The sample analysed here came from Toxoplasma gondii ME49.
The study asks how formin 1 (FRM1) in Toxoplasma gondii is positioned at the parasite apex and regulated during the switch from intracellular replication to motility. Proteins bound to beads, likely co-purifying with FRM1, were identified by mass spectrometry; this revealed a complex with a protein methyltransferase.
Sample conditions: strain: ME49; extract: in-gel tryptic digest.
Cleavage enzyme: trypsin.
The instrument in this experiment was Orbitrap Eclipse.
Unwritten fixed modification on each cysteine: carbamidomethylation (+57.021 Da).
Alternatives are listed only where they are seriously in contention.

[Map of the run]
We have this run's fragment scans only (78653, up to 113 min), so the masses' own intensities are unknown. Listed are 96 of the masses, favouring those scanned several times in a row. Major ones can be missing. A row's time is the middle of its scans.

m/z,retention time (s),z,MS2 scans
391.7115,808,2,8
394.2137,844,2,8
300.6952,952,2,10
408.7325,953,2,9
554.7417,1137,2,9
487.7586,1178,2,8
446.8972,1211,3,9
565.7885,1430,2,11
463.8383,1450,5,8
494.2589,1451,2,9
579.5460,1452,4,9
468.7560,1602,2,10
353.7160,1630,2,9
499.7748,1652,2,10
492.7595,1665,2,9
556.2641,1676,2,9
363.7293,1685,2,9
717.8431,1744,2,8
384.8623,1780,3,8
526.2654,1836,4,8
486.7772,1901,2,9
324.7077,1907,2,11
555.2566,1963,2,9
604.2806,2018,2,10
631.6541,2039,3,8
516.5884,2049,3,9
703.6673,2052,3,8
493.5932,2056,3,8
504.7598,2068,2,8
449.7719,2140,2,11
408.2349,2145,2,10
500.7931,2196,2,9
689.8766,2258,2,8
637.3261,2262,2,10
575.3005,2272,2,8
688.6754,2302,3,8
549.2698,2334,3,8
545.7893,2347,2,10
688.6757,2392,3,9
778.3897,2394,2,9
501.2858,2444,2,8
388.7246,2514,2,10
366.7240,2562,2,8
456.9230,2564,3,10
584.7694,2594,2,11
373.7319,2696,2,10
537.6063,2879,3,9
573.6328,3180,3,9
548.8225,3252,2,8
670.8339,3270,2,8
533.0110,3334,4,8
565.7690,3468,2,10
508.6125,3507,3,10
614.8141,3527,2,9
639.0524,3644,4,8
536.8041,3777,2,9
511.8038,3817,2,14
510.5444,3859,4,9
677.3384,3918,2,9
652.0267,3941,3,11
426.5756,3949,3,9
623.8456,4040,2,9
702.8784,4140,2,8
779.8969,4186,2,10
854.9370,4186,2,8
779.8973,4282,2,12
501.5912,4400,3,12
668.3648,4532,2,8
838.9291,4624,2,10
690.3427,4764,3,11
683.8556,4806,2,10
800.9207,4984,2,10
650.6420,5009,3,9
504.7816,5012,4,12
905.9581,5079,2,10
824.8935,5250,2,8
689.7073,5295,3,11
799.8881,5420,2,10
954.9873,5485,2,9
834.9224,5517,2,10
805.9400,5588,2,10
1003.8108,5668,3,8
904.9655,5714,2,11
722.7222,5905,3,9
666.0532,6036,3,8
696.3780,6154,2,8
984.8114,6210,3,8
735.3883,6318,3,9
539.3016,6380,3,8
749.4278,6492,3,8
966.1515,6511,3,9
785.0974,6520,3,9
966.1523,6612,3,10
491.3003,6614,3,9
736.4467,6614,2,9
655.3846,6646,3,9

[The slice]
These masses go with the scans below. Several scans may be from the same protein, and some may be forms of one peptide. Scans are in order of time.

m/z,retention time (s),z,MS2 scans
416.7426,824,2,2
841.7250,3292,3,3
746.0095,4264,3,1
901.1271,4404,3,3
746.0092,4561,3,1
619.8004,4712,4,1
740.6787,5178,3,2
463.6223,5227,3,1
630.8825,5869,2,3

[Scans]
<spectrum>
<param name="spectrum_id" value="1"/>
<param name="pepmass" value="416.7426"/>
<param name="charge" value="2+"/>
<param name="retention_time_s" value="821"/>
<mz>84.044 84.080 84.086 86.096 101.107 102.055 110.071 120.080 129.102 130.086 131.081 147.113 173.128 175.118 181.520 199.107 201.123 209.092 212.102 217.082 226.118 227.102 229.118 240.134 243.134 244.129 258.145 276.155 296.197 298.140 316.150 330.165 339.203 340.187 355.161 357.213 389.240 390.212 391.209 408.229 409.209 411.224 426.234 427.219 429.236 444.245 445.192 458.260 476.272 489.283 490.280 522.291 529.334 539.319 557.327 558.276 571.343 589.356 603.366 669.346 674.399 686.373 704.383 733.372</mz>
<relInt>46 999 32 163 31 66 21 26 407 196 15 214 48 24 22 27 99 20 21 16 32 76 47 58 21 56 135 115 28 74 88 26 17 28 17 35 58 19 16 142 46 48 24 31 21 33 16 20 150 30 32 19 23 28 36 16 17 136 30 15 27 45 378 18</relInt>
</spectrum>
Best match: KDISLEK (confidence 0.99)
Assignments: y(1) 147.113, y(2) 276.155, y(3) 389.240, y(4) 476.272, y(5) 589.356, y(6) 704.383, b(2) 244.129, b(3) 357.213, b(4) 444.245, b(5) 557.327, b(6) 686.373, y(1)-H2O 129.102, y(1)-NH3 130.086, y(2)-H2O 258.145, y(4)-H2O 458.260, y(5)-H2O 571.343, b(2)-H2O 226.118, b(2)-NH3 227.102, b(3)-H2O 339.203, b(3)-NH3 340.187, b(4)-H2O 426.234, b(4)-NH3 427.219, b(5)-H2O 539.319, b(6)-NH3 669.346, a(1) 101.107, a(5) 529.334, precursor-NH3++ 408.229, int. IS-CO 173.128, int. IS 201.123, int. DI 229.118, int. LE 243.134, int. DIS-H2O 298.140, int. DIS 316.150, int. SLE 330.165, int. DISL 429.236, imm(E-H2O) 84.044, imm(K-NH3) 84.080, imm(L/I) 86.096, imm(E) 102.055

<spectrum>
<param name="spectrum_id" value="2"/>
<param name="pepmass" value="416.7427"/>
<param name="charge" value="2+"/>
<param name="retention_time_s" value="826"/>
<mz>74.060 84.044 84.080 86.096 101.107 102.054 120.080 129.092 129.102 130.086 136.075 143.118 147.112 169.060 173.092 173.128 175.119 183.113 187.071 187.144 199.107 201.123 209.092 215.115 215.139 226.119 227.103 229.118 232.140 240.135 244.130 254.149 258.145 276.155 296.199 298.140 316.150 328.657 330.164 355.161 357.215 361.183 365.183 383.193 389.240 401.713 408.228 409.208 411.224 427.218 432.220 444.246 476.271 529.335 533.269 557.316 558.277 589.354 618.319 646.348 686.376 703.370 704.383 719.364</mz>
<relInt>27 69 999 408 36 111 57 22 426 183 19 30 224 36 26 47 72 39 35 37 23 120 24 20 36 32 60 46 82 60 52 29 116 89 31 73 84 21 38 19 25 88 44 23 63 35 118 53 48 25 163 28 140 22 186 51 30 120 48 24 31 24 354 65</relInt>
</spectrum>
Same precursor as scan 1 and at about the same time. Recurring here: that scan's b(4), b(6), y(1), y(2), y(3), y(4), y(5) and y(6).
Best match: KDISLEK (confidence 0.99)
Assignments: y(1) 147.112, y(2) 276.155, y(3) 389.240, y(4) 476.271, y(5) 589.354, y(6) 704.383, b(2) 244.130, b(3) 357.215, b(4) 444.246, b(6) 686.376, y(1)-H2O 129.102, y(1)-NH3 130.086, y(2)-H2O 258.145, b(2)-H2O 226.119, b(2)-NH3 227.103, b(4)-NH3 427.218, a(1) 101.107, precursor-NH3++ 408.228, int. DIS-H2O 298.140, int. DIS 316.150, int. SLE 330.164, imm(E-H2O) 84.044, imm(K-NH3) 84.080, imm(L/I) 86.096, imm(E) 102.054

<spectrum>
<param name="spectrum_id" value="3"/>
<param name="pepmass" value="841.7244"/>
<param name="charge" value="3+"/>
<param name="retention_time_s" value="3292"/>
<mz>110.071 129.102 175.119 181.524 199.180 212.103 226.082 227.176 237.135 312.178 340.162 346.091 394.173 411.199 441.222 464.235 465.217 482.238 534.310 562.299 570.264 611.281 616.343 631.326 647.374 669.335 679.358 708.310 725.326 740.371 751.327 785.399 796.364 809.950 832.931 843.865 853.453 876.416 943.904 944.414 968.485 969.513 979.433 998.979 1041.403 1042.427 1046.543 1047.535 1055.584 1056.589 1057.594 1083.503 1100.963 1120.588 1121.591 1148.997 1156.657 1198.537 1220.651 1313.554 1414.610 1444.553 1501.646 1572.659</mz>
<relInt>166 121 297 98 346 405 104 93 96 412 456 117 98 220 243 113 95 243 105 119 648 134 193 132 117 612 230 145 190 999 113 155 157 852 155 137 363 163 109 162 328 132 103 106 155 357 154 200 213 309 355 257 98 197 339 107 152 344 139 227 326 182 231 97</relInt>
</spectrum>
Best match: LLPNQAAENASTDDDDLAVEEHR (confidence 0.99)
Assignments: y(1) 175.119, y(2) 312.178, y(3) 441.222, y(4) 570.264, y(5) 669.335, y(6) 740.371, y(7) 853.453, y(8) 968.485, y(9) 1083.503, y(10) 1198.537, y(11) 1313.554, y(12) 1414.610, y(13) 1501.646, y(13)++ 751.327, y(14) 1572.659, y(15)++ 843.865, y(17)++ 943.904, y(18)++ 979.433, y(21)++ 1148.997, b(2) 227.176, a(2) 199.180, int. PN 212.103, int. PNQ 340.162, int. DDD 346.091, int. PNQA 411.199, int. PNQAA 482.238, int. PNQAAE 611.281, imm(H) 110.071, y(17)++ isotope 944.414

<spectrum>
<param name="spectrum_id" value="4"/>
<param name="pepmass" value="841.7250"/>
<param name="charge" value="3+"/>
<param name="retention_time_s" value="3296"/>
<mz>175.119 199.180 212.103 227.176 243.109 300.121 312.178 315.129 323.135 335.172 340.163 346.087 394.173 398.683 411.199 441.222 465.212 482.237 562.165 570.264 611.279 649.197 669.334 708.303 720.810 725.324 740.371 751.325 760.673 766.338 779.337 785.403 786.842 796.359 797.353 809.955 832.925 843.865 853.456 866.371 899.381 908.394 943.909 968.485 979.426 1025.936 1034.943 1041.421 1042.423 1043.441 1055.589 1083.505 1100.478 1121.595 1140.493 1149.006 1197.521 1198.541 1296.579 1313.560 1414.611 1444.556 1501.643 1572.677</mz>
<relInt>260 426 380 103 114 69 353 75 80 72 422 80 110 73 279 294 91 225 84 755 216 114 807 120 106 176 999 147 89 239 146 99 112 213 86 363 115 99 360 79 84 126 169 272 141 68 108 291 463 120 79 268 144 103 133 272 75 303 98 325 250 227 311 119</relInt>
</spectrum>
The same precursor as scan 3 and at about the same time. The peaks in common include scan 3's y(12), y(13), y(13)++, y(14), y(15)++, y(17)++, y(18)++ and y(21)++.
Best match: LLPNQAAENASTDDDDLAVEEHR (confidence 0.99)
Assignments: y(1) 175.119, y(2) 312.178, y(3) 441.222, y(4) 570.264, y(5) 669.334, y(5)++ 335.172, y(6) 740.371, y(7) 853.456, y(8) 968.485, y(9) 1083.505, y(10) 1198.541, y(11) 1313.560, y(12) 1414.611, y(13) 1501.643, y(13)++ 751.325, y(14) 1572.677, y(14)++ 786.842, y(15)++ 843.865, y(16)++ 908.394, y(17)++ 943.909, y(18)++ 979.426, y(19)++ 1043.441, y(20)++ 1100.478, y(21)++ 1149.006, y(21)+++ 766.338, b(2) 227.176, y(16)-H2O++ 899.381, y(19)-NH3++ 1034.943, y(21)-NH3++ 1140.493, a(2) 199.180, int. PN 212.103, int. NQ 243.109, int. AEN 315.129, int. PNQ 340.163, int. DDD 346.087, int. PNQA 411.199, int. PNQAA 482.237, int. PNQAAE 611.279

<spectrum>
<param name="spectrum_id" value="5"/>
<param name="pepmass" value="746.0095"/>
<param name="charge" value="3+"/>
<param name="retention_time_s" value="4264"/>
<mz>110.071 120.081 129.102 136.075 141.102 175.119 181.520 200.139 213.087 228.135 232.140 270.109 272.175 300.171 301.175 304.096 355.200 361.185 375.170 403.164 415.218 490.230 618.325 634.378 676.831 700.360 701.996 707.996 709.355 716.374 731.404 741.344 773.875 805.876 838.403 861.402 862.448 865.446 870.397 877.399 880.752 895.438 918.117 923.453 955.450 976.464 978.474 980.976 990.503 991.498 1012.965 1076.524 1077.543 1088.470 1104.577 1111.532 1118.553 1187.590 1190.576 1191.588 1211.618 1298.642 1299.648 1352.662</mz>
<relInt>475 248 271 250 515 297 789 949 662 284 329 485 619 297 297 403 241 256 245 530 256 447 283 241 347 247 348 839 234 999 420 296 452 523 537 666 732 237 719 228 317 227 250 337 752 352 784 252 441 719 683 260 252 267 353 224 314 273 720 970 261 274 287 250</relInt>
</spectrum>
Best match: GGPDGLEEETM(+15.99)LEMLKEEGR (confidence 0.99)
Assignments: y(1) 175.119, y(2) 232.140, y(3) 361.185, y(4) 490.230, y(5) 618.325, y(6) 731.404, y(7) 862.448, y(8) 991.498, y(9) 1104.577, y(11) 1352.662, y(11)++ 676.831, y(12)++ 741.344, y(13)++ 805.876, y(14)++ 870.397, y(16)++ 955.450, y(17)++ 1012.965, y(18)+++ 707.996, y(12)-CH4SO++ 709.355, y(13)-CH4SO++ 773.875, y(14)-CH4SO++ 838.403, y(14)-H2O++ 861.402, y(16)-CH4SO++ 923.453, int. GPD 270.109

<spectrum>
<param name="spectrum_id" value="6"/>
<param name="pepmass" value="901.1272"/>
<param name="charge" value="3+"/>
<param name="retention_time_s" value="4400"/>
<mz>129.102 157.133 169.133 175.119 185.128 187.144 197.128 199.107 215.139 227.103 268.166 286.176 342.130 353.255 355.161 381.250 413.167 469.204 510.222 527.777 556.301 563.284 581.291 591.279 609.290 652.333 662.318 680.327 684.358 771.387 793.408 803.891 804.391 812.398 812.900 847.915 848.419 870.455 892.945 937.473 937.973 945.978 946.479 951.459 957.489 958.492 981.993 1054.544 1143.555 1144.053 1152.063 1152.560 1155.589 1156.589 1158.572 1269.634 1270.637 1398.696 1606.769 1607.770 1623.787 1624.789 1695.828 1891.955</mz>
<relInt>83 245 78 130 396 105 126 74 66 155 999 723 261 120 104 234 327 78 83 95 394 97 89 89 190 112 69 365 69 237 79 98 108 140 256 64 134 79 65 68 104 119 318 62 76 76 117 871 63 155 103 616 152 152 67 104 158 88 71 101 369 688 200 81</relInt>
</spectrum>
Best match: ALTLPEDAPVAPEQNTPSVSQPHFR (confidence 0.99)
Assignments: y(1) 175.119, y(4) 556.301, y(5) 684.358, y(6) 771.387, y(7) 870.455, y(8) 957.489, y(9) 1054.544, y(9)++ 527.777, y(10) 1155.589, y(11) 1269.634, y(14) 1623.787, y(14)++ 812.398, y(15)++ 847.915, y(17)++ 945.978, y(21)++ 1152.063, b(2) 185.128, b(3) 286.176, y(14)-NH3 1606.769, y(14)-NH3++ 803.891, b(3)-H2O 268.166, b(4)-H2O 381.250, b(8)-H2O 793.408, a(2) 157.133, int. PV-CO 169.133, int. LT-CO 187.144, int. PV 197.128, int. TP 199.107, int. LT 215.139, int. PE 227.103, int. PED 342.130, int. PEQ 355.161, int. PEDA 413.167, int. PEQN 469.204, int. PEDAP 510.222, int. PEDAPV 609.290, y(14)-NH3++ isotope 804.391, y(14)++ isotope 812.900, y(8) isotope 958.492, y(10) isotope 1156.589, y(11) isotope 1270.637, y(14)-NH3 isotope 1607.770, y(14) isotope 1624.789

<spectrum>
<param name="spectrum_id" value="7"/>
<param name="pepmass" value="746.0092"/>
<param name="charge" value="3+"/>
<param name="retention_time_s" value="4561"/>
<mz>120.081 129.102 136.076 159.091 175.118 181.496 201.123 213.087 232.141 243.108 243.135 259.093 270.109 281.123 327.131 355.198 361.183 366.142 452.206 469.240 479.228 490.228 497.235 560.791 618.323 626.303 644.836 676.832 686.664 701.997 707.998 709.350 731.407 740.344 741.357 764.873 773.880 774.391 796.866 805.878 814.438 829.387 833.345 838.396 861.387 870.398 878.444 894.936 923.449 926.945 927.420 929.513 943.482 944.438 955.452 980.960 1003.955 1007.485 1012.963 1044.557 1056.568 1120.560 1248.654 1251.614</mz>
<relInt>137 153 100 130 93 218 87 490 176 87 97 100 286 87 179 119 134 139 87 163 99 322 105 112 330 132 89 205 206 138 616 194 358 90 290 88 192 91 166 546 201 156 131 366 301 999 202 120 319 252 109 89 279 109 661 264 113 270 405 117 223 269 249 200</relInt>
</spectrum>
Same precursor as scan 5, but 5 min later. A modification may sit on another residue here, which would move the fragments between the two sites. Recurring here: scan 5's y(6), y(11)++, y(12)++, y(13)++, y(14)++, y(16)++, y(17)++ and y(18)+++.
Best match: GGPDGLEEETMLEM(+15.99)LKEEGR (confidence 0.99)
Assignments: y(1) 175.118, y(2) 232.141, y(3) 361.183, y(4) 490.228, y(5) 618.323, y(6) 731.407, y(7) 878.444, y(8) 1007.485, y(9) 1120.560, y(9)++ 560.791, y(10) 1251.614, y(10)++ 626.303, y(11)++ 676.832, y(12)++ 741.357, y(13)++ 805.878, y(14)++ 870.398, y(15)++ 926.945, y(16)++ 955.452, y(17)++ 1012.963, y(18)+++ 707.998, b(4) 327.131, b(6) 497.235, y(8)-CH4SO 943.482, y(9)-CH4SO 1056.568, y(11)-CH4SO++ 644.836, y(13)-CH4SO++ 773.880, y(13)-H2O++ 796.866, y(14)-CH4SO++ 838.396, y(14)-H2O++ 861.387, y(15)-CH4SO++ 894.936, y(16)-CH4SO++ 923.449, y(17)-CH4SO++ 980.960, y(17)-H2O++ 1003.955, b(5)-H2O 366.142, b(6)-H2O 479.228, a(6) 469.240, precursor-NH3+++ 740.344, int. PD 213.087, int. LE 243.135, int. EE 259.093, int. GPD 270.109

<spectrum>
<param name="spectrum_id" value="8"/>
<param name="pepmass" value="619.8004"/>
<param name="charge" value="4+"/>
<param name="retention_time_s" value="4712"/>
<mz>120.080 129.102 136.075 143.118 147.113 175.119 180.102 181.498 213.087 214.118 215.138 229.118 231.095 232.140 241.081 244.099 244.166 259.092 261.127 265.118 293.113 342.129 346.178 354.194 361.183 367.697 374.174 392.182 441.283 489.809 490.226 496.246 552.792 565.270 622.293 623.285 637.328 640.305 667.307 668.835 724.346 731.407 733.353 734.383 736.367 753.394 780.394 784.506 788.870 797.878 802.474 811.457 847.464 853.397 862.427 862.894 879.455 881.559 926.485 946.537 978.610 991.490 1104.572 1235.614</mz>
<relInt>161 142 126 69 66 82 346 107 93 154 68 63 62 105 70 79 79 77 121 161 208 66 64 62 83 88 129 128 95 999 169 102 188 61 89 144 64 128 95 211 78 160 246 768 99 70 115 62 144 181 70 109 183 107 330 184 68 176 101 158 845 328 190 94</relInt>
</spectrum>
Compared with scan 5, the neutral mass is about 240.17 Da heavier. Recurring here: that scan's y(1), y(2), y(3), y(4), y(6), y(8) and y(9).
Best match: QKGGPDGLEEETMLEMLKEEGR (confidence 0.99)
Assignments: y(1) 175.119, y(2) 232.140, y(3) 361.183, y(4) 490.226, y(6) 731.407, y(8) 991.490, y(8)++ 496.246, y(9) 1104.572, y(9)++ 552.792, y(10) 1235.614, y(11)++ 668.835, y(12)++ 733.353, y(13)++ 797.878, b(7) 640.305, b(8) 753.394, y(12)-H2O++ 724.346, y(13)-H2O++ 788.870, y(14)-H2O++ 853.397, b(2)-H2O++ 120.080, b(6)-H2O 565.270, b(7)-H2O 622.293, b(7)-NH3 623.285, b(8)-NH3 736.367, int. TML 346.178, int. MLE 374.174

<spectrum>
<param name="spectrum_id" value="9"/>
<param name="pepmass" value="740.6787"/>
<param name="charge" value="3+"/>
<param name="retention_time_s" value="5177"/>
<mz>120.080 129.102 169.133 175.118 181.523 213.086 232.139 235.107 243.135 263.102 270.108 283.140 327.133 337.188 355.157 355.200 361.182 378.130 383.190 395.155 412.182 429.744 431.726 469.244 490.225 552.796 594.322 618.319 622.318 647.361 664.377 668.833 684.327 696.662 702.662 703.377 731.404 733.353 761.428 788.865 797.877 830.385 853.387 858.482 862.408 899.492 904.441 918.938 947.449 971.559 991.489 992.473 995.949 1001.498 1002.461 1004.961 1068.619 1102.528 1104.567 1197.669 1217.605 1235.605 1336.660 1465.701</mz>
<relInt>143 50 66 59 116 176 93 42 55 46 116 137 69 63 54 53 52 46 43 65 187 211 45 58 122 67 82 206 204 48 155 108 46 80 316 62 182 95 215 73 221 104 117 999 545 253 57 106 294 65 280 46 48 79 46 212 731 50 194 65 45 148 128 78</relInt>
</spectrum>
Relative to scan 7, the neutral mass is about 15.99 Da lighter. Shared peaks include scan 7's b(4), y(1), y(2), y(3), y(4), y(5) and y(6). Shifted by that mass, divided by the ion's charge: scan 7's y(8) to 991.489, y(9) to 1104.567, y(10) to 1235.605, y(11)++ to 668.833, y(12)++ to 733.353.
Best match: GGPDGLEEETMLEMLKEEGR (confidence 0.99)
Assignments: y(1) 175.118, y(2) 232.139, y(3) 361.182, y(4) 490.225, y(5) 618.319, y(6) 731.404, y(7)++ 431.726, y(8) 991.489, y(9) 1104.567, y(10) 1235.605, y(11) 1336.660, y(11)++ 668.833, y(12) 1465.701, y(12)++ 733.353, y(13)++ 797.877, y(15)++ 918.938, y(16)++ 947.449, y(17)++ 1004.961, y(18)+++ 702.662, b(4) 327.133, y(10)-H2O 1217.605, y(13)-H2O++ 788.865, y(14)-H2O++ 853.387, y(17)-H2O++ 995.949, int. GPD 270.108, int. PDGL 383.190

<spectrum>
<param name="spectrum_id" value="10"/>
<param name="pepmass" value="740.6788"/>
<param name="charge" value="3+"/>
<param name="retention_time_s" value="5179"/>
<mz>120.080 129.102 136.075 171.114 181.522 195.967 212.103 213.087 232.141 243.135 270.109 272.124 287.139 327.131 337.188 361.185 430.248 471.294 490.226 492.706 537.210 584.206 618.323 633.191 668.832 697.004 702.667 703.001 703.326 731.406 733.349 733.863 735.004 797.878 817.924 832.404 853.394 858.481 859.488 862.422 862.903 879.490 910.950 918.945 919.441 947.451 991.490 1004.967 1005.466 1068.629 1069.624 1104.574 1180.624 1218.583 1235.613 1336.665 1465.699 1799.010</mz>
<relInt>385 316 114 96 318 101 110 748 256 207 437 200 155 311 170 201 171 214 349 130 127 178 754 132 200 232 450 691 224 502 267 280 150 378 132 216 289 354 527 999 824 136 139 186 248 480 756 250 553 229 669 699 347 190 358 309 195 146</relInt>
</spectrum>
Same precursor as scan 9 and at about the same time. The peaks in common include that scan's y(11)++, y(12), y(12)++, y(13)++, y(15)++, y(16)++, y(17)++ and y(18)+++.
Best match: GGPDGLEEETMLEMLKEEGR (confidence 0.99)
Assignments: y(2) 232.141, y(3) 361.185, y(4) 490.226, y(5) 618.323, y(6) 731.406, y(8) 991.490, y(9) 1104.574, y(10) 1235.613, y(11) 1336.665, y(11)++ 668.832, y(12) 1465.699, y(12)++ 733.349, y(13)++ 797.878, y(15)++ 918.945, y(16)++ 947.451, y(17)++ 1004.967, y(18)+++ 702.667, b(3) 212.103, b(4) 327.131, y(10)-NH3 1218.583, y(14)-H2O++ 853.394, precursor-NH3+++ 735.004, int. GPD 270.109, y(18)+++ isotope 703.001, y(15)++ isotope 919.441, y(17)++ isotope 1005.466

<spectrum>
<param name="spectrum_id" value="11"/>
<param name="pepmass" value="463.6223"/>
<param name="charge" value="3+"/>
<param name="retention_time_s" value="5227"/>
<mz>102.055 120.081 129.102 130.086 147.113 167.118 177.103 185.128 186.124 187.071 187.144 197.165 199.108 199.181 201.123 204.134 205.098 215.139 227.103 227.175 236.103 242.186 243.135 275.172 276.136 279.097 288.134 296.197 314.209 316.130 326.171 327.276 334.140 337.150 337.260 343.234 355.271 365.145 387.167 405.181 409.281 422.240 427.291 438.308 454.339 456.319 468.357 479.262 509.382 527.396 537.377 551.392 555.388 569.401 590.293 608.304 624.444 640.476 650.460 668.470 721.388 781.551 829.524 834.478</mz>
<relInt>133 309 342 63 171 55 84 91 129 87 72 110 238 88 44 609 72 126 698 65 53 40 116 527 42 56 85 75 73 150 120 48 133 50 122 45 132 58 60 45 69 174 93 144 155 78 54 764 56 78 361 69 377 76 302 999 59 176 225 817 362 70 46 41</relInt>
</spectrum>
Best match: KLLVTLIEGFAGK (confidence 0.99)
Assignments: y(1) 147.113, y(2) 204.134, y(3) 275.172, y(4) 422.240, y(5) 479.262, y(6) 608.304, y(7) 721.388, y(8) 834.478, b(2) 242.186, b(3) 355.271, b(4) 454.339, b(5) 555.388, b(6) 668.470, b(7) 781.551, y(1)-H2O 129.102, y(1)-NH3 130.086, y(2)-H2O 186.124, y(6)-H2O 590.293, b(3)-H2O 337.260, b(5)-H2O 537.377, b(6)-H2O 650.460, a(3) 327.276, a(6) 640.476, int. GF-CO 177.103, int. EG 187.071, int. TL-CO 187.144, int. LL-CO 199.181, int. VT 201.123, int. GF 205.098, int. TL 215.139, int. LL 227.175, int. IE 243.135, int. GFA 276.136, int. LVT-H2O 296.197, int. LVT 314.209, int. EGF-H2O 316.130, int. EGF 334.140, int. LLVT 427.291, imm(E) 102.055, imm(F) 120.081

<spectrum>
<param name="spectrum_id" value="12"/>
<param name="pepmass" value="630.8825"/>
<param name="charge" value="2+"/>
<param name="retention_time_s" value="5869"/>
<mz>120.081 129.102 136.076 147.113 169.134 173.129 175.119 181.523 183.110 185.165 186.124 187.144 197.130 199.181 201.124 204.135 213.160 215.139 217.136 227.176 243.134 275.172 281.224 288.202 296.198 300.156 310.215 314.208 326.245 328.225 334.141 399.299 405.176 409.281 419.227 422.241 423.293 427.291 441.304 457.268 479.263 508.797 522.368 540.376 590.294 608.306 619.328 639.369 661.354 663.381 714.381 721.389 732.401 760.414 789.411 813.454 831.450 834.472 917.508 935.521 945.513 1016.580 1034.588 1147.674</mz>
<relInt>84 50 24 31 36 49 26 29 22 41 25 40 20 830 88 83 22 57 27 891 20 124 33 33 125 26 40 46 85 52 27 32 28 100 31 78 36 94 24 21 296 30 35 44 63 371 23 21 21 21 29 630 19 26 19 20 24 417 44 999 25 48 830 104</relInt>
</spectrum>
Compared with scan 11, the neutral mass is about 128.09 Da lighter. Shared peaks include scan 11's y(1), y(2), y(3), y(4), y(5), y(6), y(7) and y(8). Moved by the same mass: that scan's b(3) to 227.176 (b(2) here), b(4) to 326.245 (b(3) here), b(5) to 427.291 (b(4) here), b(6) to 540.376 (b(5) here).
Best match: LLVTLIEGFAGK (confidence 0.99)
Assignments: y(1) 147.113, y(2) 204.135, y(3) 275.172, y(4) 422.241, y(5) 479.263, y(6) 608.306, y(7) 721.389, y(8) 834.472, y(9) 935.521, y(10) 1034.588, y(11) 1147.674, b(2) 227.176, b(3) 326.245, b(4) 427.291, b(5) 540.376, y(1)-H2O 129.102, y(2)-H2O 186.124, y(6)-H2O 590.294, y(9)-H2O 917.508, y(10)-H2O 1016.580, y(10)-H2O++ 508.797, b(4)-H2O 409.281, b(5)-H2O 522.368, a(2) 199.181, a(4) 399.299, int. VT-CO 173.129, int. LV-CO 185.165, int. TL-CO 187.144, int. TL-H2O 197.130, int. VT 201.124, int. LV 213.160, int. TL 215.139, int. IE 243.134, int. LVT-H2O 296.198, int. IEG 300.156, int. TLI-H2O 310.215, int. LVT 314.208, int. TLI 328.225, int. EGF 334.141, int. EGFA 405.176, int. TLIE 457.268, imm(F) 120.081

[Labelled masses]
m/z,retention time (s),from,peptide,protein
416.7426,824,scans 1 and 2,KDISLEK,Transcription factor E(Y)2 (S8GRG7)
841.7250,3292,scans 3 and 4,LLPNQAAENASTDDDDLAVEEHR,Transmembrane protein (S8F4Z2)
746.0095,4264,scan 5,GGPDGLEEETM(+15.99)LEMLKEEGR,Transcription factor E(Y)2 (S8GRG7)
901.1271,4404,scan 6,ALTLPEDAPVAPEQNTPSVSQPHFR,Transmembrane protein (S8F4Z2)
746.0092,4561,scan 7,GGPDGLEEETMLEM(+15.99)LKEEGR,Transcription factor E(Y)2 (S8GRG7)
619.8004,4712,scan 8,QKGGPDGLEEETMLEMLKEEGR,Transcription factor E(Y)2 (S8GRG7)
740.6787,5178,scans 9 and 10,GGPDGLEEETMLEMLKEEGR,Transcription factor E(Y)2 (S8GRG7)
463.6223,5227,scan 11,KLLVTLIEGFAGK,Transcription factor E(Y)2 (S8GRG7)
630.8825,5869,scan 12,LLVTLIEGFAGK,Transcription factor E(Y)2 (S8GRG7)

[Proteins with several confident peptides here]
- Scans 1, 2, 5, 7, 8, 9, 10, 11 and 12: 5 peptides of Transcription factor E(Y)2 (TGME49_212860, S8GRG7). These scans cover residues 287-308, 317-329 and 367-373 of its 972 residues.
- Scans 3, 4 and 6: 2 peptides of Transmembrane protein (TGME49_272380, S8F4Z2). These scans cover residues 218-242 and 266-288 of its 581 residues.